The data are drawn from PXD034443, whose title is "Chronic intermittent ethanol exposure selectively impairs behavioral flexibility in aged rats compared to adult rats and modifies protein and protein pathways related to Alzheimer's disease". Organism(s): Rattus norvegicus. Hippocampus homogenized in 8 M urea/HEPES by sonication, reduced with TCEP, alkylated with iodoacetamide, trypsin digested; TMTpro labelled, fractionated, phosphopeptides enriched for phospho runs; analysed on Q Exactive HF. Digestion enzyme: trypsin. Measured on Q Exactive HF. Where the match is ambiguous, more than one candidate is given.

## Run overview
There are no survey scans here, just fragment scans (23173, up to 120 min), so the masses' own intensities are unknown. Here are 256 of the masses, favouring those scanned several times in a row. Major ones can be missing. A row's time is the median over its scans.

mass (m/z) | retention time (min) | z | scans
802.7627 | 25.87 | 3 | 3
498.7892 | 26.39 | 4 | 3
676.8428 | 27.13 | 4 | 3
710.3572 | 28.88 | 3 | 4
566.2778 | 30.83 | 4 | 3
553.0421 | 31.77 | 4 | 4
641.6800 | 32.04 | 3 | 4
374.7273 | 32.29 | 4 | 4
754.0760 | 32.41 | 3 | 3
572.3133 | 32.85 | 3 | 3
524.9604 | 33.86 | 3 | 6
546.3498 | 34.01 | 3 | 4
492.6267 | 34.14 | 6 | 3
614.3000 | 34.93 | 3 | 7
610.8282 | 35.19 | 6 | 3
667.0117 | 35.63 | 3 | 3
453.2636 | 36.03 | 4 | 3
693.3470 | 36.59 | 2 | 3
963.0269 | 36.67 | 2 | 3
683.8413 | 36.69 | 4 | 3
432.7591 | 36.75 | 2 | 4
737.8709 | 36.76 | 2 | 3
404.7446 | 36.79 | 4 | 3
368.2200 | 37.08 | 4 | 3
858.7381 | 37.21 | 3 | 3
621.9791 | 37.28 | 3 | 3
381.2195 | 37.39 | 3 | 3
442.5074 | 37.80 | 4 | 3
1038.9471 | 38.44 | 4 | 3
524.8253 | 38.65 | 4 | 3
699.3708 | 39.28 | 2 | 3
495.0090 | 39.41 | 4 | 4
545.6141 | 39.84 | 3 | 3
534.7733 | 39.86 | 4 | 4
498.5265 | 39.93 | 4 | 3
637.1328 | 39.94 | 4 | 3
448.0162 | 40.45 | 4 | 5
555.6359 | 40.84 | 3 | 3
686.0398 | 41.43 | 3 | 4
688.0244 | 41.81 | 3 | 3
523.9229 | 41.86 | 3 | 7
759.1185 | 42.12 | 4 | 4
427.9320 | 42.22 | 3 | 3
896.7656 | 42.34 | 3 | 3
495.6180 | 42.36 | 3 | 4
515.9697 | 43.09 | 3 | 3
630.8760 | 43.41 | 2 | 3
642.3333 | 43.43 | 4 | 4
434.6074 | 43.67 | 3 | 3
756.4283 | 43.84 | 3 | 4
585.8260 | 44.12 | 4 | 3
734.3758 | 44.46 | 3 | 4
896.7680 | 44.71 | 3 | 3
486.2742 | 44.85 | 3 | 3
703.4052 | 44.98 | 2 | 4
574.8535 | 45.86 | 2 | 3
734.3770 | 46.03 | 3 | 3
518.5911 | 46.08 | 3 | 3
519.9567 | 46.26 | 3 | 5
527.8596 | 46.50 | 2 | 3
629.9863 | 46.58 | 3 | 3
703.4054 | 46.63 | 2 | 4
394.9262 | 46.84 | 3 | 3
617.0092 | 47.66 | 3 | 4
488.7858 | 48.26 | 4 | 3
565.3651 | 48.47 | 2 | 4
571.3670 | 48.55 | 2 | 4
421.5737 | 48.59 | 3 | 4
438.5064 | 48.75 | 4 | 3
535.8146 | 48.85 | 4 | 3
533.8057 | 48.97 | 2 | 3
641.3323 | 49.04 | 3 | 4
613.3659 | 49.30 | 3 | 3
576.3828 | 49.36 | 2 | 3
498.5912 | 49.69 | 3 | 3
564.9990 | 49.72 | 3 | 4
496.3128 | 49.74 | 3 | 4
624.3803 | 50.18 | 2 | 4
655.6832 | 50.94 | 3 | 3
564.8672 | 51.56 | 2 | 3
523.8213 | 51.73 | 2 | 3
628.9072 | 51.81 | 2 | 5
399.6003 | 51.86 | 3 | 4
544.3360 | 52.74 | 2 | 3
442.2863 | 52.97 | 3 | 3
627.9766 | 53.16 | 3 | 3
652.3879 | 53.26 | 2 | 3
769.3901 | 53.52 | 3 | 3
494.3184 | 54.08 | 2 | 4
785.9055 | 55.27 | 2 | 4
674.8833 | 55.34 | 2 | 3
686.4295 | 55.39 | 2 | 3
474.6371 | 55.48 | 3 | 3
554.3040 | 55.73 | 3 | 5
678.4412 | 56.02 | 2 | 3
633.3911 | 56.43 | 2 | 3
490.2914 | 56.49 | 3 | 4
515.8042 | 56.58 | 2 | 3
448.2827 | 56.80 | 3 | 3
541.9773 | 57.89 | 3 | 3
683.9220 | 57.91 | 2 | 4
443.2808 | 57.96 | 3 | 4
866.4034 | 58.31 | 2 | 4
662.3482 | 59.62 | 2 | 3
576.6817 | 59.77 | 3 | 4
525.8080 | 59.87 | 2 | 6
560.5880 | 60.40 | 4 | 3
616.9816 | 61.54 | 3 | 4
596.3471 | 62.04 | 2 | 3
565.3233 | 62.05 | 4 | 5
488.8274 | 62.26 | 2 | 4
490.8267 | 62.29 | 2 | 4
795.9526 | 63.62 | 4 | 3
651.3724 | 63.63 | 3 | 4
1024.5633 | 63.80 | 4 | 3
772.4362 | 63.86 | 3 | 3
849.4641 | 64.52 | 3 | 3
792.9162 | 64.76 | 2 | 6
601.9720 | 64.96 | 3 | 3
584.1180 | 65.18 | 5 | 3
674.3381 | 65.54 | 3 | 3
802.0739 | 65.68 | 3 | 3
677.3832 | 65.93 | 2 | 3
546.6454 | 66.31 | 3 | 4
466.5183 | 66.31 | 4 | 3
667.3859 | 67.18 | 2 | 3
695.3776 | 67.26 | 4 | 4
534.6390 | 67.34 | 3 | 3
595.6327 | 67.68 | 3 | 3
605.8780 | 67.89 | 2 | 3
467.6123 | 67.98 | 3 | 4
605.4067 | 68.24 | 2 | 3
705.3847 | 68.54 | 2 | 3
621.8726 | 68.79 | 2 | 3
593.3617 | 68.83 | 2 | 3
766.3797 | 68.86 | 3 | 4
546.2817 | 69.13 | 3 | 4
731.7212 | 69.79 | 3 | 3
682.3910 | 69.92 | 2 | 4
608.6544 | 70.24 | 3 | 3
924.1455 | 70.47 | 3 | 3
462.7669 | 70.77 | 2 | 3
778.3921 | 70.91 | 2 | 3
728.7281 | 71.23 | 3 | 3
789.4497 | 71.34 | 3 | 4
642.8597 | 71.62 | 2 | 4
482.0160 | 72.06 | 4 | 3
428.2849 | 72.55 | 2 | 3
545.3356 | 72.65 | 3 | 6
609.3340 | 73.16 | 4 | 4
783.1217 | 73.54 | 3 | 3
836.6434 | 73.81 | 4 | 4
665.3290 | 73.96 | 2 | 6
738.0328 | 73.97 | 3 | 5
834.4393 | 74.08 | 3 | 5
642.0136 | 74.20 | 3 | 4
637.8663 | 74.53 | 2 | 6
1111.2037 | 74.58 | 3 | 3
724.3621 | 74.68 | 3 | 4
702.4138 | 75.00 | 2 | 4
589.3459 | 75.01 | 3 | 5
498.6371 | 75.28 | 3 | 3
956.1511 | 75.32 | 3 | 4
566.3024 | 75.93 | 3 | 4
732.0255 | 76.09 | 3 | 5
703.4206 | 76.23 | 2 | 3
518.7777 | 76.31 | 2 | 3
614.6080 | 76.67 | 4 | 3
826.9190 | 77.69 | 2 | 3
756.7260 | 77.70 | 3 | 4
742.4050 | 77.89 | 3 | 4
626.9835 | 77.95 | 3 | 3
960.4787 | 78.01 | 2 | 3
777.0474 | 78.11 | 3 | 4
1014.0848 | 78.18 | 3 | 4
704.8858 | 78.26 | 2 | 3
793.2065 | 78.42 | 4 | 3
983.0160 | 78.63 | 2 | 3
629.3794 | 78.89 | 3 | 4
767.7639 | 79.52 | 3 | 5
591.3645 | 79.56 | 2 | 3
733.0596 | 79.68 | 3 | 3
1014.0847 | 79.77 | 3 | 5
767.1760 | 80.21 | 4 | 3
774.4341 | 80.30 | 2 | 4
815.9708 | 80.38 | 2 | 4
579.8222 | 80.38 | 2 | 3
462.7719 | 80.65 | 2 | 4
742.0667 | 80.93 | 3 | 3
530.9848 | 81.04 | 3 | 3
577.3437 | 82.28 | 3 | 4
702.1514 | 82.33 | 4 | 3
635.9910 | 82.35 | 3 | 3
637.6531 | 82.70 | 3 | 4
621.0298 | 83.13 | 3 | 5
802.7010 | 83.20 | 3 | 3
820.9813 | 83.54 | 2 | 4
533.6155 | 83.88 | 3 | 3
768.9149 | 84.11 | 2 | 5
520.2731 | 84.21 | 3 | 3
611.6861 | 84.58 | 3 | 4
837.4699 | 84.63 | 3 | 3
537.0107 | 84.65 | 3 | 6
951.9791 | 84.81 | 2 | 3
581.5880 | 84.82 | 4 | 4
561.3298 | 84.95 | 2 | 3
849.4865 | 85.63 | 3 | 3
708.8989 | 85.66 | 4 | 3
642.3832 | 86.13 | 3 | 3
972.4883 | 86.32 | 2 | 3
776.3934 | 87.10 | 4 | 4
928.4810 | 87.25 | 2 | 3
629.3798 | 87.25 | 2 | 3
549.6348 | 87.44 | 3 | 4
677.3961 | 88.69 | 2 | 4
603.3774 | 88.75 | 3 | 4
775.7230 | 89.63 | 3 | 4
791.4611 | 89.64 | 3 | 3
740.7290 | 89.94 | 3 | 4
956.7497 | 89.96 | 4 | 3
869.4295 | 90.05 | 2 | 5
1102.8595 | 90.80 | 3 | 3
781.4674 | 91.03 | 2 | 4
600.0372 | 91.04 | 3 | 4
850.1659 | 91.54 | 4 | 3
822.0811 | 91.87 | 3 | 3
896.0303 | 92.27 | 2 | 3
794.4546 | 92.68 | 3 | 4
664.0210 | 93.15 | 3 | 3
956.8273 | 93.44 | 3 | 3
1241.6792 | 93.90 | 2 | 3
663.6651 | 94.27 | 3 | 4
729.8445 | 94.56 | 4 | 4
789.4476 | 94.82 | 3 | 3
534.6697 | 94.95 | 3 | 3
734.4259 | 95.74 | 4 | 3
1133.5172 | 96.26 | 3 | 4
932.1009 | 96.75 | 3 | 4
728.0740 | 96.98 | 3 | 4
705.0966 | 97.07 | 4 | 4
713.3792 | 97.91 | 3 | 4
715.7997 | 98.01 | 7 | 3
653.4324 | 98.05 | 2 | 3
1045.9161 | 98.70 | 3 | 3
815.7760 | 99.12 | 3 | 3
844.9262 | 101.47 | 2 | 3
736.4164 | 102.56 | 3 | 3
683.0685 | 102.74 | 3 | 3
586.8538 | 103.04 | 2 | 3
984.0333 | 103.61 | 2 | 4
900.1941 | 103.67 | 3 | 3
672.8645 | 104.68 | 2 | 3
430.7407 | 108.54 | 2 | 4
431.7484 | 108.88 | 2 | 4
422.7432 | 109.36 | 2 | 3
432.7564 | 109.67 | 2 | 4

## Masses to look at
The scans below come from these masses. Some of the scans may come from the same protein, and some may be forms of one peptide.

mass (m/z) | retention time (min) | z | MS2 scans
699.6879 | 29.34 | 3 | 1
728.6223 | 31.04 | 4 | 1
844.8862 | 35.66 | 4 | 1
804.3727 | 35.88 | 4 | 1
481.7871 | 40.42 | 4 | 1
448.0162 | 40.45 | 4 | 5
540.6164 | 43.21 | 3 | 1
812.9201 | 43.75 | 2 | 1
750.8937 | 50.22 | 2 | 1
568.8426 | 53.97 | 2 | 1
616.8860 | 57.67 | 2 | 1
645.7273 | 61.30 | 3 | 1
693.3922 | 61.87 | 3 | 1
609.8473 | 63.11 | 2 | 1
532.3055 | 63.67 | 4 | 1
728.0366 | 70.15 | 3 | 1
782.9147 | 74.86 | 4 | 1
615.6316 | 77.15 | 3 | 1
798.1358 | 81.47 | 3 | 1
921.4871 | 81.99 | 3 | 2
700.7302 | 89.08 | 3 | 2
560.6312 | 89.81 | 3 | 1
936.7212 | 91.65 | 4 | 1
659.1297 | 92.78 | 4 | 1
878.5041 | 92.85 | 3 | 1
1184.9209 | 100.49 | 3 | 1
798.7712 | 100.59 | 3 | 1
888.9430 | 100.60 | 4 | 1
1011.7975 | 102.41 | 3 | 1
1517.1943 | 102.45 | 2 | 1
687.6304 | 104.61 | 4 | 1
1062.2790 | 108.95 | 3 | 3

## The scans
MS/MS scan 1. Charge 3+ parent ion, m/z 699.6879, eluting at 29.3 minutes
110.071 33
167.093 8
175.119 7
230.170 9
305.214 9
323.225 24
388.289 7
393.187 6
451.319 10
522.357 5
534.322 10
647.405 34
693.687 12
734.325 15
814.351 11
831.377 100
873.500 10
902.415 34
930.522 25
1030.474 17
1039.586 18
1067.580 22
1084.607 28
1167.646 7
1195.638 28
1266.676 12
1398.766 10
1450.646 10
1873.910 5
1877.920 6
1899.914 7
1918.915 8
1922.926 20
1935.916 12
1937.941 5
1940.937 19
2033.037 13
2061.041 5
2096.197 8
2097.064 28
Putative peptide: [TMTpro]-TQLPEGHQAPPTGC[Carbamidomethyl]SGR
How sure: confident
Source protein: Kinesin-like protein (Kifc2, A0A0G2K857)
Peak identities:
y(1): 175.119
y(7): 734.325
y(8): 831.377
y(9): 902.415
y(10): 1030.474
y(14): 1450.646
b(2): 534.322
b(3): 647.405
b(5): 873.500
b(6): 930.522
b(7): 1067.580
b(8): 1195.638
b(9): 1266.676
b(16): 1922.926
y(8)-NH3: 814.351
a(7): 1039.586
a(8): 1167.646
p-H2O^3: 693.687
imm H: 110.071
intact tag: 305.214

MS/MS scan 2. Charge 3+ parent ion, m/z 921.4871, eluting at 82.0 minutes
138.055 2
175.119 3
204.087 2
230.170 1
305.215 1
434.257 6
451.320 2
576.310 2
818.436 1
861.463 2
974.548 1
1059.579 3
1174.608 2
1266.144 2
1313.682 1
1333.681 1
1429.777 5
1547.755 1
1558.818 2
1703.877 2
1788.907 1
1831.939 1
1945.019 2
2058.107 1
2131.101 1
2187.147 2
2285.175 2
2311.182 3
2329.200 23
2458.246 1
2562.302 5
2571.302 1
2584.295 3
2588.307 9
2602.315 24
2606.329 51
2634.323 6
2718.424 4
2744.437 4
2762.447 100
Putative peptide: [TMTpro]-EPTTQITEEVRDQLLEASAATR
How sure: confident
Source protein: Inositol 1,4,5-trisphosphate-gated calcium channel ITPR1 (Itpr1, P29994)
Peak identities:
y(1): 175.119
y(6): 576.310
y(8): 818.436
y(10): 1059.579
y(11): 1174.608
y(13): 1429.777
y(14): 1558.818
y(16): 1788.907
y(19): 2131.101
y(21): 2329.200
b(1): 434.257
b(5): 861.463
b(6): 974.548
b(9): 1333.681
b(12): 1703.877
b(13): 1831.939
b(14): 1945.019
b(15): 2058.107
b(16): 2187.147
y(12)-NH3: 1313.682
y(21)-H2O: 2311.182
b(21)-NH3: 2571.302
p: 2762.447
intact tag: 305.215

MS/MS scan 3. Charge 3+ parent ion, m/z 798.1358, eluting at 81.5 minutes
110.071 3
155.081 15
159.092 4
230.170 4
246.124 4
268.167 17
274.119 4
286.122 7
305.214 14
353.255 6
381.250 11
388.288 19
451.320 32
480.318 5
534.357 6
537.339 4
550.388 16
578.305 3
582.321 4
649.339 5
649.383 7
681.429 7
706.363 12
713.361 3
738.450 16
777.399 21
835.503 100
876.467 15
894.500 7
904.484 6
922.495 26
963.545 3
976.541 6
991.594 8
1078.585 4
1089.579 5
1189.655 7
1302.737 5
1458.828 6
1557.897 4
Putative peptide: SWDTK[TMTpro]PGLLVGVPGMVK[TMTpro]
How sure: confident
Source protein: Glutathione hydrolase 7 (Ggt7, Q99MZ4)
Peak identities:
y(1): 451.320
y(2): 550.388
y(3): 681.429
y(4): 738.450
y(5): 835.503
y(7): 991.594
b(2): 274.119
b(5): 922.495
b(8): 1189.655
b(9): 1302.737
b(11): 1458.828
b(12): 1557.897
b(5)-H2O: 904.484
a(2): 246.124
a(5): 894.500
internal PG: 155.081
internal PGL: 268.167
internal PGM: 286.122
internal PGLL: 381.250
internal PGLLV: 480.318
internal TK[TMTpro]: 534.357
internal PGLLVG: 537.339
internal DTK[TMTpro]: 649.383
imm W: 159.092
intact tag: 305.214

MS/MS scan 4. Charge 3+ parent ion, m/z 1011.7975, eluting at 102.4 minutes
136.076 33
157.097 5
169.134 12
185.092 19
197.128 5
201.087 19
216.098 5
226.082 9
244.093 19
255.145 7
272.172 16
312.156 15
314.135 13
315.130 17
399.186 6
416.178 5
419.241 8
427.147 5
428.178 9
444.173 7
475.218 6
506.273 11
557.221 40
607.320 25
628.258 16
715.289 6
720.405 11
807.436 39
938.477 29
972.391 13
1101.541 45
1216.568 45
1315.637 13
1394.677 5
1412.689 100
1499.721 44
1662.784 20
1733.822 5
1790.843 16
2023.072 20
Putative peptide: [Acetyl]-AAENEASQESALGAYSPVDYMSITSFPR
How sure: confident
Source protein: Glutathione hydrolase 7 (Ggt7, Q99MZ4)
Peak identities:
y(2): 272.172
y(3): 419.241
y(4): 506.273
y(5): 607.320
y(6): 720.405
y(7): 807.436
y(8): 938.477
y(9): 1101.541
y(10): 1216.568
y(11): 1315.637
y(12): 1412.689
y(13): 1499.721
y(14): 1662.784
y(15): 1733.822
y(16): 1790.843
b(2): 185.092
b(3): 314.135
b(4): 428.178
b(5): 557.221
b(6): 628.258
b(7): 715.289
b(9): 972.391
y(2)-NH3: 255.145
y(12)-H2O: 1394.677
a(2): 157.097
internal PV-CO: 169.134
internal PV: 197.128
internal AE: 201.087
internal SQ: 216.098
internal EN-H2O: 226.082
internal EN: 244.093
internal PVD: 312.156
internal AEN: 315.130
internal SPVD: 399.186
internal EASQ: 416.178
internal AENE: 444.173
internal PVDY: 475.218
imm Y: 136.076

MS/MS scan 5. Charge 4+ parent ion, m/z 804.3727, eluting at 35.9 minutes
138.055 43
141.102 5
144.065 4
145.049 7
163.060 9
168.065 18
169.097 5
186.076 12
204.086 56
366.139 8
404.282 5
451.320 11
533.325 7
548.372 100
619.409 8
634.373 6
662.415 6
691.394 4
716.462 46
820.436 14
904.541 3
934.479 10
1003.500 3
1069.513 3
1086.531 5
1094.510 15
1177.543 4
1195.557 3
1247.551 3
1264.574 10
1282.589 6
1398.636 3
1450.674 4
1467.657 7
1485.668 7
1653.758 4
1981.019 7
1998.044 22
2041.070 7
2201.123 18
Putative peptide: [TMTpro]-VETGEN[Glycan:HexNAc2Hex5]C[Carbamidomethyl]TSPAPK[TMTpro]
How sure: probable
Source protein: Inositol 1,4,5-trisphosphate-gated calcium channel ITPR1 (Itpr1, P29994)
Peak identities:
y(1): 451.320
y(2): 548.372
y(3): 619.409
y(4): 716.462
y(6): 904.541
b(1): 404.282
b(2): 533.325
b(3): 634.373
b(4): 691.394
b(5): 820.436
b(6): 934.479
b(7): 1094.510
b(8): 1195.557
b(9): 1282.589
b(11): 1450.674
b(8)-H2O: 1177.543
b(9)-H2O: 1264.574
HexNAc fragment: 138.055
HexNAc fragment: 144.065
HexNAc-2H2O: 168.065
HexNAc-H2O: 186.076
HexNAc: 204.086
HexHexNAc: 366.139
Y0: 1998.044
Y1: 2201.123
internal PA-CO: 141.102
internal PA: 169.097

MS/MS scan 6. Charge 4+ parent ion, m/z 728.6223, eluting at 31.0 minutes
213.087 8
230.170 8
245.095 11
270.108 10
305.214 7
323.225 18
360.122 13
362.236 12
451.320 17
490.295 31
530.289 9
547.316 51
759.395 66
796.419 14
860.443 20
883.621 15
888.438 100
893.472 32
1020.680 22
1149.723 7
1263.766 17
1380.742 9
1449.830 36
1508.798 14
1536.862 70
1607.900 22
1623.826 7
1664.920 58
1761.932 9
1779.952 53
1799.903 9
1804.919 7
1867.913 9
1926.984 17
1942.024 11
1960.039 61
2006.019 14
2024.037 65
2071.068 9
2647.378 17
Putative peptide: [TMTpro]-GQGPDEPM[Oxidation]DGASGENEHK[TMTpro]K[TMTpro]
How sure: confident
Source protein: Inositol 1,4,5-trisphosphate-gated calcium channel ITPR1 (Itpr1, P29994)
Peak identities:
y(1): 451.320
y(2): 883.621
y(3): 1020.680
y(4): 1149.723
y(5): 1263.766
y(7): 1449.830
y(8): 1536.862
y(9): 1607.900
y(10): 1664.920
y(11): 1779.952
y(12): 1926.984
y(13): 2024.037
b(1): 362.236
b(2): 490.295
b(3): 547.316
b(5): 759.395
b(6): 888.438
y(11)-H2O: 1761.932
y(13)-CH4SO: 1960.039
y(13)-H2O: 2006.019
b(3)-NH3: 530.289
a(6): 860.443
internal PD: 213.087
internal PM[Oxidation]: 245.095
internal GPD: 270.108
internal PM[Oxidation]D: 360.122
intact tag: 305.214

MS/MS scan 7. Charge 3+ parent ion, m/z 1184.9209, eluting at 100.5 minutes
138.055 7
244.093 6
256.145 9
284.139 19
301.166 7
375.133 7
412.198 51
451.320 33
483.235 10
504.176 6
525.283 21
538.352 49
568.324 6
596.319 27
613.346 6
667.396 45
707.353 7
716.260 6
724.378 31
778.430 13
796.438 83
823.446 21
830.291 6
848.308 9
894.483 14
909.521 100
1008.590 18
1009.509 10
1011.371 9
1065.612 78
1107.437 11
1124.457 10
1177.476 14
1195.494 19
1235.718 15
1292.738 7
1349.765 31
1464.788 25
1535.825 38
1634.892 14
Putative peptide: MNEETGADYLAPWQLAQVADGGGLGVIEESK[TMTpro]
How sure: confident
Source protein: Prostaglandin reductase 2 (Ptgr2, Q5BK81)
Peak identities:
y(1): 451.320
y(2): 538.352
y(3): 667.396
y(4): 796.438
y(5): 909.521
y(6): 1008.590
y(7): 1065.612
y(9): 1235.718
y(10): 1292.738
y(11): 1349.765
y(12): 1464.788
y(13): 1535.825
y(14): 1634.892
b(3): 375.133
b(4): 504.176
b(8): 848.308
b(9): 1011.371
b(10): 1124.457
b(11): 1195.494
y(4)-H2O: 778.430
y(12)-NH3^2: 724.378
b(7)-NH3: 716.260
b(8)-H2O: 830.291
b(10)-NH3: 1107.437
b(11)-H2O: 1177.476
internal NE: 244.093
internal PW-CO: 256.145
internal PW: 284.139
internal PWQ: 412.198
internal APWQ: 483.235
internal PWQL: 525.283
internal PWQLA: 596.319

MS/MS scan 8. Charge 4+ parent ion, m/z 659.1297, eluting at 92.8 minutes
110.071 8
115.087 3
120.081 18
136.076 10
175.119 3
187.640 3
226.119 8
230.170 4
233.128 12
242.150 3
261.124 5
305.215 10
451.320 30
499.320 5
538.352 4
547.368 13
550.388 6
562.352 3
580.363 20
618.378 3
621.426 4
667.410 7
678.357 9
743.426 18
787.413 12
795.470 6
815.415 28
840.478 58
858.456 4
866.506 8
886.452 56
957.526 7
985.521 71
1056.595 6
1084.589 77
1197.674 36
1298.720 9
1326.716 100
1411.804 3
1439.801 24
Putative peptide: [TMTpro]-NMGAHAVVLELLQIPYEK[TMTpro]
How sure: confident
Source protein: Inositol 1,4,5-trisphosphate-gated calcium channel ITPR1 (Itpr1, P29994)
Peak identities:
y(1): 451.320
y(2): 580.363
y(3): 743.426
y(4): 840.478
b(4): 678.357
b(5): 815.415
b(6): 886.452
b(7): 985.521
b(8): 1084.589
b(9): 1197.674
b(10): 1326.716
b(11): 1439.801
y(2)-H2O: 562.352
a(6): 858.456
a(7): 957.526
a(8): 1056.595
a(10): 1298.720
a(11): 1411.804
internal PY-CO: 233.128
internal LQ: 242.150
internal PY: 261.124
imm H: 110.071
imm Y: 136.076
intact tag: 305.215

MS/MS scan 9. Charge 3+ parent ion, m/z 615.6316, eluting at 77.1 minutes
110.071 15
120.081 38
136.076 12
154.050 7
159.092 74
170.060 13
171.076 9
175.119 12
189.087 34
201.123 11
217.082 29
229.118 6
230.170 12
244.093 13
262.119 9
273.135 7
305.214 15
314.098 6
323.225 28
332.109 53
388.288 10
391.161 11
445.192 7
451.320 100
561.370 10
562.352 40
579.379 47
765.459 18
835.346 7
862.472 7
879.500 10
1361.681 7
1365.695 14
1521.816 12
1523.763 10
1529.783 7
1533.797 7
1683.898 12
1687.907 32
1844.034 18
Putative peptide: SEDLFNEMNWQK[TMTpro]
How sure: confident
Source protein: Inositol 1,4,5-trisphosphate-gated calcium channel ITPR1 (Itpr1, P29994)
Peak identities:
y(1): 451.320
y(2): 579.379
y(3): 765.459
y(4): 879.500
b(2): 217.082
b(3): 332.109
b(4): 445.192
b(7): 835.346
y(2)-H2O: 561.370
y(2)-NH3: 562.352
y(4)-NH3: 862.472
b(3)-H2O: 314.098
a(2): 189.087
internal DL-CO: 201.123
internal DL: 229.118
internal NE: 244.093
internal FN: 262.119
internal FNE: 391.161
imm F: 120.081
imm W: 159.092
intact tag: 305.214

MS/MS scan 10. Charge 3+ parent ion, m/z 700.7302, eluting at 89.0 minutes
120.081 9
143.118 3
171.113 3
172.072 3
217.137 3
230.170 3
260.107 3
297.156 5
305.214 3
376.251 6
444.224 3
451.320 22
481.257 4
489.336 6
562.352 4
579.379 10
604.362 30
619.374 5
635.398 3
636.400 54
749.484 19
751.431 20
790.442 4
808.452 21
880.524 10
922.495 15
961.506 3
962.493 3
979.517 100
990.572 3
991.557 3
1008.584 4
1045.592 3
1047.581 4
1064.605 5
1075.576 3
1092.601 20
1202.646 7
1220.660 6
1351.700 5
Putative peptide: [TMTpro]-ALDFGNGLQMLGQK[TMTpro]
How sure: confident
Source protein: Fatty acid CoA ligase Acsl3 (Acsl3, Q63151)
Peak identities:
y(1): 451.320
y(2): 579.379
y(3): 636.400
y(4): 749.484
y(5): 880.524
y(6): 1008.584
b(1): 376.251
b(2): 489.336
b(3): 604.362
b(4): 751.431
b(5): 808.452
b(6): 922.495
b(7): 979.517
b(8): 1092.601
b(9): 1220.660
b(10): 1351.700
y(2)-NH3: 562.352
y(3)-NH3: 619.374
y(6)-NH3: 991.557
b(5)-H2O: 790.442
b(7)-H2O: 961.506
b(7)-NH3: 962.493
b(8)-NH3: 1075.576
b(9)-H2O: 1202.646
a(8): 1064.605
internal GL-CO: 143.118
internal GL: 171.113
internal GN: 172.072
internal QM: 260.107
imm F: 120.081
intact tag: 305.214

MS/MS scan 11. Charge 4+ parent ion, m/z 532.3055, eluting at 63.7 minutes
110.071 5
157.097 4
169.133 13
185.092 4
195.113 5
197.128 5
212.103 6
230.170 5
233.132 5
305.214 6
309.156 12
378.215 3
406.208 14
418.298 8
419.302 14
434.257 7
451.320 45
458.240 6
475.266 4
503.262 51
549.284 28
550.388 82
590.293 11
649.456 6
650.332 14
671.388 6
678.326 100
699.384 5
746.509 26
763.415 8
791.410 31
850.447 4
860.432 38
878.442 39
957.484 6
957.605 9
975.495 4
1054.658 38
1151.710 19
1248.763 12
Putative peptide: [TMTpro]-EDEISPPPPNPVVK[TMTpro]
How sure: confident
Source protein: cAMP-dependent protein kinase type I-alpha regulatory subunit (Prkar1a, P09456)
Peak identities:
y(1): 451.320
y(2): 550.388
y(3): 649.456
y(4): 746.509
y(6): 957.605
y(7): 1054.658
y(8): 1151.710
y(9): 1248.763
b(1): 434.257
b(2): 549.284
b(3): 678.326
b(4): 791.410
b(5): 878.442
b(6): 975.495
b(5)-H2O: 860.432
b(6)-H2O: 957.484
a(3): 650.332
a(4): 763.415
a(5): 850.447
internal SP-CO: 157.097
internal PV-CO: 169.133
internal SP: 185.092
internal PP: 195.113
internal PV: 197.128
internal PN: 212.103
internal PPN: 309.156
internal PPPN: 406.208
internal PPPPN: 503.262
intact tag: 305.214

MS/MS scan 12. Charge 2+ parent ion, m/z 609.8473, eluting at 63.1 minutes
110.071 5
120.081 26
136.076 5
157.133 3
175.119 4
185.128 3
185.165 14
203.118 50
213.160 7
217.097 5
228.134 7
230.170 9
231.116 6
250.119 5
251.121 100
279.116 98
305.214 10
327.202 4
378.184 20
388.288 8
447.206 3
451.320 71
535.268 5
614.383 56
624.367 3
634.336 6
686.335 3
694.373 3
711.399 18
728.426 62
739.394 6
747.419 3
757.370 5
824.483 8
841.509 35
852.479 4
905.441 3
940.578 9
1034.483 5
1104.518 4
Putative peptide: FMVLNYK[TMTpro]
How sure: confident
Source protein: Prostaglandin reductase 2 (Ptgr2, Q5BK81)
Peak identities:
y(1): 451.320
y(2): 614.383
y(3): 728.426
y(4): 841.509
y(5): 940.578
b(2): 279.116
b(3): 378.184
y(3)-NH3: 711.399
y(4)-NH3: 824.483
a(2): 251.121
internal VL-CO: 185.165
internal VL: 213.160
internal LN: 228.134
internal MV: 231.116
internal VLN: 327.202
imm F: 120.081
imm Y: 136.076
intact tag: 305.214

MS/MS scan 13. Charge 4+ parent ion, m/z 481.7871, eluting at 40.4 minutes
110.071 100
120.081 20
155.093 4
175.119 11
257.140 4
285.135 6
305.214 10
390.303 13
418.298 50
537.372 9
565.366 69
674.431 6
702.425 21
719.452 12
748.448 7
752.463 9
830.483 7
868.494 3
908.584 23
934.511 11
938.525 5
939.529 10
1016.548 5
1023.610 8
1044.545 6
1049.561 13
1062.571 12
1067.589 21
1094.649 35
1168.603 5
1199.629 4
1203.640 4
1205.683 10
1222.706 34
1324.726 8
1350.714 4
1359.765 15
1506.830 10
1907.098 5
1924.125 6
Putative peptide: [TMTpro]-IFHQADTSLK[TMTpro]R
How sure: confident
Source protein: Long-chain-fatty-acid--CoA ligase 6 (Acsl6, P33124)
Peak identities:
y(1): 175.119
y(5): 908.584
y(6): 1023.610
y(7): 1094.649
y(8): 1222.706
y(9): 1359.765
y(10): 1506.830
b(1): 418.298
b(2): 565.366
b(3): 702.425
b(4): 830.483
b(6): 1016.548
y(8)-NH3: 1205.683
a(1): 390.303
a(2): 537.372
a(3): 674.431
p: 1924.125
internal FH-CO: 257.140
internal FH: 285.135
imm H: 110.071
imm F: 120.081
intact tag: 305.214

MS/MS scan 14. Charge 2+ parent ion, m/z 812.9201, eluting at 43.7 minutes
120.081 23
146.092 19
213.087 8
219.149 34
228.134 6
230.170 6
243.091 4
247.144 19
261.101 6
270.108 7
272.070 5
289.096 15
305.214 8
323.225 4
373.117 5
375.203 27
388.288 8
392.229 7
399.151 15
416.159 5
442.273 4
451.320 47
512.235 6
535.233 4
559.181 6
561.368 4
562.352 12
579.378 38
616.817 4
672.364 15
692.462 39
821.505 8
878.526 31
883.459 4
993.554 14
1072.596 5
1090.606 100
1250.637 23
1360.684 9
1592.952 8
Putative peptide: FVQC[Carbamidomethyl]PDGELQK[TMTpro]
How sure: confident
Source protein: RuvB-like helicase (Ruvbl2, A0A8I6AAZ0)
Peak identities:
y(1): 451.320
y(2): 579.378
y(3): 692.462
y(4): 821.505
y(5): 878.526
y(6): 993.554
y(7): 1090.606
y(8): 1250.637
b(2): 247.144
b(3): 375.203
b(4): 535.233
y(2)-H2O: 561.368
y(2)-NH3: 562.352
y(7)-H2O: 1072.596
y(8)-H2O^2: 616.817
y(9)-H2O: 1360.684
a(2): 219.149
internal PD: 213.087
internal VQ: 228.134
internal QC[Carbamidomethyl]-CO: 261.101
internal PDG: 270.108
internal QC[Carbamidomethyl]: 289.096
internal C[Carbamidomethyl]PD: 373.117
internal PDGE: 399.151
internal PDGEL: 512.235
imm F: 120.081
intact tag: 305.214

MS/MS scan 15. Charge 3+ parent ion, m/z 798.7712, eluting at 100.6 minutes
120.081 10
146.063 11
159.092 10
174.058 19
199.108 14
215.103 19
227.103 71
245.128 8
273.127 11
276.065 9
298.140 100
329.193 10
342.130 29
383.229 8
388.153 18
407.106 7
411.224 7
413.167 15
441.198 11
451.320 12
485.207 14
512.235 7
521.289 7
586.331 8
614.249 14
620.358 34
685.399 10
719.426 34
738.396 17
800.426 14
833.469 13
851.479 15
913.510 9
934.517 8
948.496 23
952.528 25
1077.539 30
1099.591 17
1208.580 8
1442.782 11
Putative peptide: [TMTpro]-SSTSAITPFVWLDVGSIPGR
How sure: probable
Source protein: Beta-mannosidase (Manba, Q4FZV0)
Peak identities:
y(3): 329.193
y(6): 586.331
y(7): 685.399
y(8): 800.426
y(9): 913.510
y(10): 1099.591
y(13): 1442.782
b(5): 738.396
b(6): 851.479
b(7): 952.528
b(6)-H2O: 833.469
b(7)-H2O: 934.517
internal AITP: 383.229
imm F: 120.081
imm W: 159.092

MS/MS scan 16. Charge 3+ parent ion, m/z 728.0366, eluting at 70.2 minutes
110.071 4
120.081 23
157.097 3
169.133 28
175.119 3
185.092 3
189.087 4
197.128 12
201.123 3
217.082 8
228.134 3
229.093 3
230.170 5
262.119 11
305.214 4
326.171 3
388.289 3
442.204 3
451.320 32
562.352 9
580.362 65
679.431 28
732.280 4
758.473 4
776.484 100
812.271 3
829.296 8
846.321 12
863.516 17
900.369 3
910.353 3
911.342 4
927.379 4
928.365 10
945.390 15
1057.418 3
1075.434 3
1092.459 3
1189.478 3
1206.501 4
Putative peptide: TDTGENNNVFNLSPVEK[TMTpro]
How sure: confident
Source protein: Phosphatidylinositol transfer protein, membrane-associated 2 (Pitpnm2, A0A8I6AUE0)
Peak identities:
y(1): 451.320
y(2): 580.362
y(3): 679.431
y(4): 776.484
y(5): 863.516
b(2): 217.082
b(7): 732.280
b(8): 846.321
b(9): 945.390
b(10): 1092.459
b(11): 1206.501
y(2)-H2O: 562.352
y(4)-H2O: 758.473
b(8)-NH3: 829.296
b(9)-H2O: 927.379
b(9)-NH3: 928.365
b(10)-NH3: 1075.434
b(11)-NH3: 1189.478
a(2): 189.087
internal SP-CO: 157.097
internal PV-CO: 169.133
internal SP: 185.092
internal PV: 197.128
internal LS: 201.123
internal NL: 228.134
internal NN: 229.093
internal FN: 262.119
internal PVE: 326.171
internal NNNV: 442.204
imm F: 120.081
intact tag: 305.214

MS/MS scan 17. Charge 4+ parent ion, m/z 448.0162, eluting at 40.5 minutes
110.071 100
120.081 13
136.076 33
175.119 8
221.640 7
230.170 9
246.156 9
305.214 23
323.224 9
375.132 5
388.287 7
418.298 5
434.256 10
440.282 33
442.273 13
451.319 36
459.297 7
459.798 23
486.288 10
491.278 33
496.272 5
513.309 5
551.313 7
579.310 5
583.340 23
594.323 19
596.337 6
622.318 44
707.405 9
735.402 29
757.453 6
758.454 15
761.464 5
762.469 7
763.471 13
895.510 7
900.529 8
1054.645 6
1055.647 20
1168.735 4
Putative peptide: no peptide assigned

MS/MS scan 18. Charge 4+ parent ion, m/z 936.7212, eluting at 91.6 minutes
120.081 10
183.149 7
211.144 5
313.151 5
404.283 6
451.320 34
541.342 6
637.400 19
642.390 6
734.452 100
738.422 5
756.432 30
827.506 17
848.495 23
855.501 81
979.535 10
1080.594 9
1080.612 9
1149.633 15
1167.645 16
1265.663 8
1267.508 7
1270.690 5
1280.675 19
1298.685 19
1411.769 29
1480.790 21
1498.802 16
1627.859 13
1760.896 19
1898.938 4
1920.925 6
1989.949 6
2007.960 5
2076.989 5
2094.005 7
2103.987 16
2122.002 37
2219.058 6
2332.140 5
Putative peptide: [TMTpro]-VHTNVPQSMLSFDC[Carbamidomethyl]SNPLFGQTMNPWK[TMTpro]
How sure: confident
Source protein: Fatty-acid amide hydrolase 1 (Faah, P97612)
Peak identities:
y(1): 451.320
y(2): 637.400
y(3): 734.452
y(4): 848.495
y(5): 979.535
y(8): 1265.663
b(1): 404.283
b(2): 541.342
b(3): 642.390
b(4): 756.432
b(5): 855.501
b(7): 1080.612
b(8): 1167.645
b(9): 1298.685
b(10): 1411.769
b(11): 1498.802
b(13): 1760.896
b(14): 1920.925
b(15): 2007.960
b(16): 2122.002
b(17): 2219.058
b(18): 2332.140
b(4)-H2O: 738.422
b(8)-H2O: 1149.633
b(9)-H2O: 1280.675
b(11)-H2O: 1480.790
b(12)-H2O: 1627.859
b(15)-H2O: 1989.949
b(16)-H2O: 2103.987
a(5): 827.506
a(9): 1270.690
a(16): 2094.005
internal PL-CO: 183.149
internal PL: 211.144
internal PQS: 313.151
imm F: 120.081

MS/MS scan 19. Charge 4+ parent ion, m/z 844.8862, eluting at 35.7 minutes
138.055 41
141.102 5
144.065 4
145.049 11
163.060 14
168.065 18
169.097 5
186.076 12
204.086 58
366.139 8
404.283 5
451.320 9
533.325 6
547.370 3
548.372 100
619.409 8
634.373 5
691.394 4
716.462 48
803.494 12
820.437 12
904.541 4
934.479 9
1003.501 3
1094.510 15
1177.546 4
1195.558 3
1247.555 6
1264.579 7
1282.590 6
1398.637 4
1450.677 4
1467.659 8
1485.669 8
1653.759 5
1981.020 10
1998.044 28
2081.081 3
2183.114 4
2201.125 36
Putative peptide: [TMTpro]-VETGEN[Glycan:HexNAc2Hex6]C[Carbamidomethyl]TSPAPK[TMTpro]
How sure: probable
Source protein: Inositol 1,4,5-trisphosphate-gated calcium channel ITPR1 (Itpr1, P29994)
Peak identities:
y(1): 451.320
y(2): 548.372
y(3): 619.409
y(4): 716.462
y(5): 803.494
y(6): 904.541
b(1): 404.283
b(2): 533.325
b(3): 634.373
b(4): 691.394
b(5): 820.437
b(6): 934.479
b(7): 1094.510
b(8): 1195.558
b(9): 1282.590
b(11): 1450.677
b(8)-H2O: 1177.546
b(9)-H2O: 1264.579
HexNAc fragment: 138.055
HexNAc fragment: 144.065
HexNAc-2H2O: 168.065
HexNAc-H2O: 186.076
HexNAc: 204.086
HexHexNAc: 366.139
Y0: 1998.044
Y1: 2201.125
internal PA-CO: 141.102
internal PA: 169.097

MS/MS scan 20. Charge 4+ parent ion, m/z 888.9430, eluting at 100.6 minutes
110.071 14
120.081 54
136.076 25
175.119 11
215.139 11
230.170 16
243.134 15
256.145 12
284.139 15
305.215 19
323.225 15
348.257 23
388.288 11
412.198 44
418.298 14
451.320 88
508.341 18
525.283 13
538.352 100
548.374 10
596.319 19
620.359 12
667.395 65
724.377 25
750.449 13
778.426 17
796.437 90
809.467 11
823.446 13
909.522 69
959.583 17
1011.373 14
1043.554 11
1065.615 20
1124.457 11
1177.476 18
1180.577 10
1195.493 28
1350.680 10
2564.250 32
Same neutral mass as scan 7, at another charge and at about the same time. Recurring here: that scan's b(10), b(11), y(1), y(2), y(3), y(4), y(5) and y(7).
Putative peptide: MNEETGADYLAPWQLAQVADGGGLGVIEESK[TMTpro]
How sure: probable
Source protein: Prostaglandin reductase 2 (Ptgr2, Q5BK81)
Peak identities:
y(1): 451.320
y(2): 538.352
y(3): 667.395
y(4): 796.437
y(5): 909.522
y(7): 1065.615
b(9): 1011.373
b(10): 1124.457
b(11): 1195.493
y(4)-H2O: 778.426
y(12)-NH3^2: 724.377
b(11)-H2O: 1177.476
internal IE-CO: 215.139
internal IE: 243.134
internal PW-CO: 256.145
internal PW: 284.139
internal PWQ: 412.198
internal PWQL: 525.283
internal PWQLA: 596.319
imm Y: 136.076
intact tag: 305.215

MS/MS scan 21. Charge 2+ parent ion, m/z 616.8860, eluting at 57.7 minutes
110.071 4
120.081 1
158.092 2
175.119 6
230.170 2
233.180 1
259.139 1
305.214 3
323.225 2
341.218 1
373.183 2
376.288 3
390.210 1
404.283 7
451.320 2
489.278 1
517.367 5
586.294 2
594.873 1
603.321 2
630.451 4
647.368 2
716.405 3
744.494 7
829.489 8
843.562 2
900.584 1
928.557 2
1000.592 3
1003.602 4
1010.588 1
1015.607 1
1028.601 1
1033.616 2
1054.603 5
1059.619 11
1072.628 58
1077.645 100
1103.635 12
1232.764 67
Putative peptide: [TMTpro]-VILNVGGTR
How sure: confident
Source protein: Voltage-gated potassium channel KCNC2 (Kcnc2, P22462)
Peak identities:
y(1): 175.119
y(4): 390.210
y(5): 489.278
y(6): 603.321
y(7): 716.405
y(8): 829.489
b(1): 404.283
b(2): 517.367
b(3): 630.451
b(4): 744.494
b(5): 843.562
b(6): 900.584
y(1)-NH3: 158.092
y(2)-NH3: 259.139
y(4)-NH3: 373.183
y(6)-NH3: 586.294
a(1): 376.288
p: 1232.764
intact tag: 305.214

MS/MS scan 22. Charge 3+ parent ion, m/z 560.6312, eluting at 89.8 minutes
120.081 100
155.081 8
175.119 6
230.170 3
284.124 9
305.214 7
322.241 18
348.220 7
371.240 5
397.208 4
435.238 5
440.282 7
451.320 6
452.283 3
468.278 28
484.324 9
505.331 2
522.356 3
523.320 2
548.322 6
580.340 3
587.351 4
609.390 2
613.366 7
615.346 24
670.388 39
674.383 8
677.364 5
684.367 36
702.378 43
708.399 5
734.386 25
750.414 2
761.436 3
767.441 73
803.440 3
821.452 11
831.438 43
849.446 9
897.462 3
Putative peptide: [TMTpro]-YFSFPGELLM[Oxidation]R
How sure: confident
Source protein: Excitatory amino acid transporter 1 (Slc1a3, P24942) (or a close relative)
Peak identities:
y(1): 175.119
y(3): 435.238
y(4): 548.322
y(5): 677.364
y(6): 734.386
y(7): 831.438
b(1): 468.278
b(2): 615.346
b(3): 702.378
b(4): 849.446
y(3)-CH4SO: 371.240
y(4)-CH4SO: 484.324
y(5)-CH4SO: 613.366
y(6)-CH4SO: 670.388
y(7)-CH4SO: 767.441
b(3)-H2O: 684.367
a(1): 440.282
a(2): 587.351
a(3): 674.383
a(4): 821.452
internal PG: 155.081
internal PGE: 284.124
internal PGEL: 397.208
imm F: 120.081
intact tag: 305.214

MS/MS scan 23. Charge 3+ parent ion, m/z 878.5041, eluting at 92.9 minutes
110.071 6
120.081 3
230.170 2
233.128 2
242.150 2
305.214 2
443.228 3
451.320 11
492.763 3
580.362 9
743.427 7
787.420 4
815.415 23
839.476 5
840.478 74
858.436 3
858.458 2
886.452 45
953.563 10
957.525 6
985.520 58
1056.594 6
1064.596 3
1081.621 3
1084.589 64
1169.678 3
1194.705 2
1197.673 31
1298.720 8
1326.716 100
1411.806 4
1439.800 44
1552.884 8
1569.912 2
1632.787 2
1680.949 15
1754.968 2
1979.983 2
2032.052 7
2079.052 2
The same neutral mass as scan 8, at another charge and at about the same time. Recurring here: that scan's b(8), b(9), b(10), b(11), y(1), y(2), y(3) and y(4).
Putative peptide: [TMTpro]-NMGAHAVVLELLQIPYEK[TMTpro]
How sure: confident
Source protein: Inositol 1,4,5-trisphosphate-gated calcium channel ITPR1 (Itpr1, P29994)
Peak identities:
y(1): 451.320
y(2): 580.362
y(3): 743.427
y(4): 840.478
y(5): 953.563
y(6): 1081.621
y(7): 1194.705
b(5): 815.415
b(6): 886.452
b(7): 985.520
b(8): 1084.589
b(9): 1197.673
b(10): 1326.716
b(11): 1439.800
b(12): 1552.884
b(13): 1680.949
y(6)-NH3: 1064.596
a(5): 787.420
a(6): 858.458
a(7): 957.525
a(8): 1056.594
a(9): 1169.678
a(10): 1298.720
a(11): 1411.806
internal LQ: 242.150
imm H: 110.071
intact tag: 305.214

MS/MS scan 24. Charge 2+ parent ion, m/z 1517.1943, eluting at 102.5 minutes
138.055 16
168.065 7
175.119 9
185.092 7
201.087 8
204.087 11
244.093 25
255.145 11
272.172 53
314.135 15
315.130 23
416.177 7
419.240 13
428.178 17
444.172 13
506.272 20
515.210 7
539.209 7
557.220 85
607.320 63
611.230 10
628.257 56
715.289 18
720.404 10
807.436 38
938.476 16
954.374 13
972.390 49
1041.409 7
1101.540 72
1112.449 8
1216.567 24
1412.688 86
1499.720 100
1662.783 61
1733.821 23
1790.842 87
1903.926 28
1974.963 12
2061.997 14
Same neutral mass as scan 4, at another charge and at about the same time. The peaks in common include scan 4's y(8), y(9), y(10), y(12), y(13), y(14), y(15) and y(16).
Putative peptide: [Acetyl]-AAENEASQESALGAYSPVDYMSITSFPR
How sure: confident
Source protein: Glutathione hydrolase 7 (Ggt7, Q99MZ4)
Peak identities:
y(1): 175.119
y(2): 272.172
y(3): 419.240
y(4): 506.272
y(5): 607.320
y(6): 720.404
y(7): 807.436
y(8): 938.476
y(9): 1101.540
y(10): 1216.567
y(12): 1412.688
y(13): 1499.720
y(14): 1662.783
y(15): 1733.821
y(16): 1790.842
y(17): 1903.926
y(18): 1974.963
y(19): 2061.997
b(2): 185.092
b(3): 314.135
b(4): 428.178
b(5): 557.220
b(6): 628.257
b(7): 715.289
b(9): 972.390
y(2)-NH3: 255.145
b(5)-H2O: 539.209
b(6)-NH3: 611.230
b(9)-H2O: 954.374
b(10)-H2O: 1041.409
b(11)-H2O: 1112.449
internal AE: 201.087
internal EN: 244.093
internal AEN: 315.130
internal EASQ: 416.177
internal AENE: 444.172

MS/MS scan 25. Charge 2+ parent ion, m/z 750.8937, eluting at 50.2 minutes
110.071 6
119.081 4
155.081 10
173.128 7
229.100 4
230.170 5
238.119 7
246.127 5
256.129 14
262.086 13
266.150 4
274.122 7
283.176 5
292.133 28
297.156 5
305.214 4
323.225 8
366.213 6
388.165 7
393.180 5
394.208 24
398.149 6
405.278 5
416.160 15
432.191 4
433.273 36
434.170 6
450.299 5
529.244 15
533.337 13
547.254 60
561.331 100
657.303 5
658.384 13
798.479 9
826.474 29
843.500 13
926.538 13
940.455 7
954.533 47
Putative peptide: [TMTpro]-QQPPAQPGTC[Carbamidomethyl]I
How sure: confident
Source protein: Attractin (Atrn, Q99J86)
Peak identities:
y(2): 292.133
y(3): 393.180
y(5): 547.254
y(9): 940.455
b(1): 433.273
b(2): 561.331
b(3): 658.384
b(5): 826.474
b(6): 954.533
y(2)-H2O: 274.122
y(4)-H2O: 432.191
y(5)-H2O: 529.244
y(6)-H2O: 657.303
a(1): 405.278
a(2): 533.337
a(5): 798.479
a(6): 926.538
internal PG: 155.081
internal PGT-H2O: 238.119
internal PGT: 256.129
internal TC[Carbamidomethyl]: 262.086
internal PPA: 266.150
internal PAQ: 297.156
internal QPPA: 394.208
internal PGTC[Carbamidomethyl]: 416.160
intact tag: 305.214

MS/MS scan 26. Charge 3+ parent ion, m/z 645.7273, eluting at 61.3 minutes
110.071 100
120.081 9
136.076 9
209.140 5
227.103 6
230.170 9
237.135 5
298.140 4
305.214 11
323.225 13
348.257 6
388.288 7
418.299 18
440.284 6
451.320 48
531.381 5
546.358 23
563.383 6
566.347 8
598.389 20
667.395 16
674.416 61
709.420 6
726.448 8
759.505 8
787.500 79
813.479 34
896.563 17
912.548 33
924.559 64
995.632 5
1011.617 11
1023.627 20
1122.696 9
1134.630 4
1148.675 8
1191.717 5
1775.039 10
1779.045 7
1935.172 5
Putative peptide: [TMTpro]-IQQIHVVSQFK[TMTpro]
How sure: confident
Source protein: VPS39 subunit of HOPS complex (Vps39, A0A0G2KA50)
Peak identities:
y(1): 451.320
y(2): 598.389
y(3): 726.448
y(4): 813.479
y(5): 912.548
y(6): 1011.617
y(7): 1148.675
b(1): 418.299
b(2): 546.358
b(3): 674.416
b(4): 787.500
b(5): 924.559
b(6): 1023.627
b(7): 1122.696
y(3)-NH3: 709.420
b(8)-H2O: 1191.717
a(4): 759.505
a(5): 896.563
a(6): 995.632
p: 1935.172
internal HV-CO: 209.140
internal HV: 237.135
imm H: 110.071
imm F: 120.081
intact tag: 305.214

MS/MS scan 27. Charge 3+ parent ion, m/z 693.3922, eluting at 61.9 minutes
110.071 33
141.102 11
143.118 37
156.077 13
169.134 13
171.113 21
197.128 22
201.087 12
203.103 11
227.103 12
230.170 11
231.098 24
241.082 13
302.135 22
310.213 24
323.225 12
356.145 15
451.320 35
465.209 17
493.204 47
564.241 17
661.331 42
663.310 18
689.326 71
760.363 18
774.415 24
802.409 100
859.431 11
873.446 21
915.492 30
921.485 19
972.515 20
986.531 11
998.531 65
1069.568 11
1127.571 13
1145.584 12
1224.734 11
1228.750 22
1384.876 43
Putative peptide: [TMTpro]-SVEVSDPVPAGDAVK[TMTpro]
How sure: possible
Source protein: Protein-glutamine gamma-glutamyltransferase 2 (Tgm2, Q9WVJ6), if the peptide is right
Peak identities:
y(1): 451.320
b(6): 921.485

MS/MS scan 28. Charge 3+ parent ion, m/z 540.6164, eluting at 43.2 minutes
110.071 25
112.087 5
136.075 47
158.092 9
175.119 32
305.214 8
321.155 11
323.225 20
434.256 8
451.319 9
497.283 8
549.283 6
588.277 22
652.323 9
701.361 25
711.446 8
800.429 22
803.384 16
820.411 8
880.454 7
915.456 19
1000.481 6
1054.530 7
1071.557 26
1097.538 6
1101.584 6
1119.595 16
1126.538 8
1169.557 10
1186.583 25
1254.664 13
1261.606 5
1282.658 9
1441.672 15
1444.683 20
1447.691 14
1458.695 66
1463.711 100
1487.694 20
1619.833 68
Putative peptide: [TMTpro]-EDRDVLSYYR
How sure: confident
Source protein: Inositol 1,4,5-trisphosphate-gated calcium channel ITPR1 (Itpr1, P29994)
Peak identities:
y(1): 175.119
y(4): 588.277
y(5): 701.361
y(6): 800.429
y(7): 915.456
y(8): 1071.557
y(9): 1186.583
b(1): 434.256
b(2): 549.283
b(4): 820.411
b(7): 1119.595
b(8): 1282.658
y(1)-NH3: 158.092
y(2)-NH3: 321.155
y(8)-NH3: 1054.530
y(9)-NH3: 1169.557
b(4)-NH3: 803.384
b(7)-H2O: 1101.584
a(8): 1254.664
p: 1619.833
imm R-NH3: 112.087
imm Y: 136.075
intact tag: 305.214

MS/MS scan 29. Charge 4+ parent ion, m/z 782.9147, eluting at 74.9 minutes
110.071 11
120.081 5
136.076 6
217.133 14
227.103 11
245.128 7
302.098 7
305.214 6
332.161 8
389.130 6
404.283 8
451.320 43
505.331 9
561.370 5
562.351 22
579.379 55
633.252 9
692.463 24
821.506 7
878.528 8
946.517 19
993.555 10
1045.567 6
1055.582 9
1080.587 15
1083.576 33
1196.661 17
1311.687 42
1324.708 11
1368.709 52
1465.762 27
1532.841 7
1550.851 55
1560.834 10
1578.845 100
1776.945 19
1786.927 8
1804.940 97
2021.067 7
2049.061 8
Putative peptide: [TMTpro]-VTPSQEHLDGPLPEPFSN[Deamidated]GEIQK[TMTpro]
How sure: confident
Source protein: Na(+)/H(+) exchange regulatory cofactor NHE-RF1 (Nherf1, Q9JJ19)
Peak identities:
y(1): 451.320
y(2): 579.379
y(3): 692.463
y(4): 821.506
y(5): 878.528
y(6): 993.555
y(7): 1080.587
y(9): 1324.708
b(1): 404.283
b(2): 505.331
b(6): 946.517
b(7): 1083.576
b(8): 1196.661
b(9): 1311.687
b(10): 1368.709
b(11): 1465.762
b(12): 1578.845
b(14): 1804.940
b(16): 2049.061
y(2)-H2O: 561.370
y(2)-NH3: 562.351
b(12)-H2O: 1560.834
b(14)-H2O: 1786.927
a(7): 1055.582
a(12): 1550.851
a(14): 1776.945
a(16): 2021.067
internal PF-CO: 217.133
internal PE: 227.103
internal PF: 245.128
internal N[Deamidated]GE: 302.098
internal PFS: 332.161
internal SN[Deamidated]GE: 389.130
internal PFSN[Deamidated]GE: 633.252
imm H: 110.071
imm F: 120.081
intact tag: 305.214

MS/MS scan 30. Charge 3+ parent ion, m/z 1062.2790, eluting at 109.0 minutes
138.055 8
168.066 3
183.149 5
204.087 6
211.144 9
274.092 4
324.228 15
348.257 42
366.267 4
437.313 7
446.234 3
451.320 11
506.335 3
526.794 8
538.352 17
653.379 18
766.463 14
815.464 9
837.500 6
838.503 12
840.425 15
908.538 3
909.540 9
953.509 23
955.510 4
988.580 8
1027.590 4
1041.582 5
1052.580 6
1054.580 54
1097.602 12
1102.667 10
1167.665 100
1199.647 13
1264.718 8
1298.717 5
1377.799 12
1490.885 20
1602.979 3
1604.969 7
Putative peptide: [TMTpro]-M[Oxidation]LQM[Oxidation]LVLPLIISSLVTGMAALDSK[TMTpro]
How sure: probable
Source protein: Excitatory amino acid transporter 1 (Slc1a3, P24942)
Peak identities:
y(1): 451.320
y(2): 538.352
y(3): 653.379
y(4): 766.463
y(5): 837.500
y(6): 908.538
b(4): 840.425
b(5): 953.509
b(6): 1052.580
b(6)-CH4SO: 988.580
internal LPL: 324.228
internal LPLI: 437.313

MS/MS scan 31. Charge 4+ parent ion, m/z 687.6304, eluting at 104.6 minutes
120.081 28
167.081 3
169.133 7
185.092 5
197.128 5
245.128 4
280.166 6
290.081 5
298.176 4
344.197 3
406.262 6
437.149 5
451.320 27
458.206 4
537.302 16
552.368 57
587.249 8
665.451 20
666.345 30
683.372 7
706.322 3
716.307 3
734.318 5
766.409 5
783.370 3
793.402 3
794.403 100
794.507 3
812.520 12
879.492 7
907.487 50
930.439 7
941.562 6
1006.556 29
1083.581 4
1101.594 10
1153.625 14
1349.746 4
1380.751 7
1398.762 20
Putative peptide: [TMTpro]-TMEQIVFPVPSIC[Carbamidomethyl]EFLTK[TMTpro]
How sure: confident
Source protein: Inositol 1,4,5-trisphosphate-gated calcium channel ITPR1 (Itpr1, P29994)
Peak identities:
y(1): 451.320
y(2): 552.368
y(3): 665.451
y(4): 812.520
y(5): 941.562
y(6): 1101.594
y(9): 1398.762
b(1): 406.262
b(2): 537.302
b(3): 666.345
b(4): 794.403
b(5): 907.487
b(6): 1006.556
b(7): 1153.625
b(9): 1349.746
y(4)-H2O: 794.507
y(6)-H2O: 1083.581
y(9)-H2O: 1380.751
a(4): 766.409
a(5): 879.492
p-NH3^4: 683.372
internal PS-H2O: 167.081
internal PV-CO: 169.133
internal PS: 185.092
internal PV: 197.128
internal FP: 245.128
internal PSI-H2O: 280.166
internal C[Carbamidomethyl]E: 290.081
internal PSI: 298.176
internal VFP: 344.197
internal C[Carbamidomethyl]EF: 437.149
internal PSIC[Carbamidomethyl]: 458.206
internal PSIC[Carbamidomethyl]E: 587.249
internal PSIC[Carbamidomethyl]EF: 734.318
imm F: 120.081

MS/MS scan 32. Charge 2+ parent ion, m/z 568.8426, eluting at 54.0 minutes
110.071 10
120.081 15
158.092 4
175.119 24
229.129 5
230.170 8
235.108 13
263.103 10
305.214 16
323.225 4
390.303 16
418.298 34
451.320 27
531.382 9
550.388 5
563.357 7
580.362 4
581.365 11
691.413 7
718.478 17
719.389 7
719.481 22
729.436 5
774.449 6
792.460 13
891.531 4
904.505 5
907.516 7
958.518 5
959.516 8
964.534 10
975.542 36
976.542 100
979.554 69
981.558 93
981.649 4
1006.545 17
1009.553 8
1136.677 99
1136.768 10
Putative peptide: [TMTpro]-LLC[Carbamidomethyl]TVAR
How sure: confident
Source protein: Nuclear cap-binding protein subunit 1 (Ncbp1, Q56A27)
Peak identities:
y(1): 175.119
y(6): 719.389
b(1): 418.298
b(2): 531.382
b(3): 691.413
b(4): 792.460
b(5): 891.531
y(1)-NH3: 158.092
y(2)-NH3: 229.129
b(4)-H2O: 774.449
a(1): 390.303
p: 1136.677
intact tag: 305.214

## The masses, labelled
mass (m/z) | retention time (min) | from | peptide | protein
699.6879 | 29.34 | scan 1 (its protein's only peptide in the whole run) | [TMTpro]-TQLPEGHQAPPTGC[Carbamidomethyl]SGR | Kifc2 (rests on one peptide)
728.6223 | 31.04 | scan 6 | [TMTpro]-GQGPDEPM[Oxidation]DGASGENEHK[TMTpro]K[TMTpro] | Itpr1
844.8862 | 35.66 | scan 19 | [TMTpro]-VETGEN[Glycan:HexNAc2Hex6]C[Carbamidomethyl]TSPAPK[TMTpro] | Itpr1
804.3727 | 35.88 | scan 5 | [TMTpro]-VETGEN[Glycan:HexNAc2Hex5]C[Carbamidomethyl]TSPAPK[TMTpro] | Itpr1
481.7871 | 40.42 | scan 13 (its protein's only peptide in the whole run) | [TMTpro]-IFHQADTSLK[TMTpro]R | Acsl6 (rests on one peptide)
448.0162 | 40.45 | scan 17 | unknown | -
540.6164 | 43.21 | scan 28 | [TMTpro]-EDRDVLSYYR | Itpr1
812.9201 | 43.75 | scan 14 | FVQC[Carbamidomethyl]PDGELQK[TMTpro] | Ruvbl2
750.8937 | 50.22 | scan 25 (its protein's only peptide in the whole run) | [TMTpro]-QQPPAQPGTC[Carbamidomethyl]I | Atrn (rests on one peptide)
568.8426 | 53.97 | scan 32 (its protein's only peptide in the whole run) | [TMTpro]-LLC[Carbamidomethyl]TVAR | Ncbp1 (rests on one peptide)
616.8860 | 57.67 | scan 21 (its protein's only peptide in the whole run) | [TMTpro]-VILNVGGTR | Kcnc2 (rests on one peptide)
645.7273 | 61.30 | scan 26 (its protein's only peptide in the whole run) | [TMTpro]-IQQIHVVSQFK[TMTpro] | Vps39 (rests on one peptide)
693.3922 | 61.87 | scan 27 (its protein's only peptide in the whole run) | [TMTpro]-SVEVSDPVPAGDAVK[TMTpro] (uncertain) | Tgm2, if the peptide is right (rests on one peptide)
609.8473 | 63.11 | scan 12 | FMVLNYK[TMTpro] | Ptgr2
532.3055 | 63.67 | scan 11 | [TMTpro]-EDEISPPPPNPVVK[TMTpro] | Prkar1a
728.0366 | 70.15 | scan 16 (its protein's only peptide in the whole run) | TDTGENNNVFNLSPVEK[TMTpro] | Pitpnm2 (rests on one peptide)
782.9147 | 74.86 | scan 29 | [TMTpro]-VTPSQEHLDGPLPEPFSN[Deamidated]GEIQK[TMTpro] | Nherf1
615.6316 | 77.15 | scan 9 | SEDLFNEMNWQK[TMTpro] | Itpr1
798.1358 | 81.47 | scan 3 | SWDTK[TMTpro]PGLLVGVPGMVK[TMTpro] | Ggt7
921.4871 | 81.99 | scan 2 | [TMTpro]-EPTTQITEEVRDQLLEASAATR | Itpr1
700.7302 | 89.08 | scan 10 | [TMTpro]-ALDFGNGLQMLGQK[TMTpro] | Acsl3
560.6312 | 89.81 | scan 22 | [TMTpro]-YFSFPGELLM[Oxidation]R | Slc1a3 (or a close relative)
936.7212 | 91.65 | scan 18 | [TMTpro]-VHTNVPQSMLSFDC[Carbamidomethyl]SNPLFGQTMNPWK[TMTpro] | Faah
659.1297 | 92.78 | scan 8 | [TMTpro]-NMGAHAVVLELLQIPYEK[TMTpro] | Itpr1
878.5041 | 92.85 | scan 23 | [TMTpro]-NMGAHAVVLELLQIPYEK[TMTpro] | Itpr1
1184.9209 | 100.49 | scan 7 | MNEETGADYLAPWQLAQVADGGGLGVIEESK[TMTpro] | Ptgr2
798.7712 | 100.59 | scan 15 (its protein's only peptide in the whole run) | [TMTpro]-SSTSAITPFVWLDVGSIPGR | Manba (rests on one peptide)
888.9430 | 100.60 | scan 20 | MNEETGADYLAPWQLAQVADGGGLGVIEESK[TMTpro] | Ptgr2
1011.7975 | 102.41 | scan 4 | [Acetyl]-AAENEASQESALGAYSPVDYMSITSFPR | Ggt7
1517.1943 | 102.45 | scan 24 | [Acetyl]-AAENEASQESALGAYSPVDYMSITSFPR | Ggt7
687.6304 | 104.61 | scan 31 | [TMTpro]-TMEQIVFPVPSIC[Carbamidomethyl]EFLTK[TMTpro] | Itpr1
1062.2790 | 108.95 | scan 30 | [TMTpro]-M[Oxidation]LQM[Oxidation]LVLPLIISSLVTGMAALDSK[TMTpro] | Slc1a3

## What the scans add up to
- Scans 2, 5, 6, 8, 9, 19, 23, 28 and 31: 7 peptides of Inositol 1,4,5-trisphosphate-gated calcium channel ITPR1 (Itpr1, P29994). These scans cover residues 725-734, 1136-1154, 1207-1224, 1903-1924, 2204-2221, 2247-2258 and 2499-2511 of its 2750 residues.
- Scans 3, 4 and 24: 2 peptides of Glutathione hydrolase 7 (Ggt7, Q99MZ4). These scans cover residues 2-29 and 221-237 of its 662 residues.
- Scans 7, 12 and 20: 2 peptides of Prostaglandin reductase 2 (Ptgr2, Q5BK81). These scans cover residues 56-86 and 287-293 of its 351 residues.
- Scans 22 and 30: 2 peptides of Excitatory amino acid transporter 1 (Slc1a3, P24942). These scans cover residues 80-114 of its 543 residues. 1 of the peptides could also come from a close relative.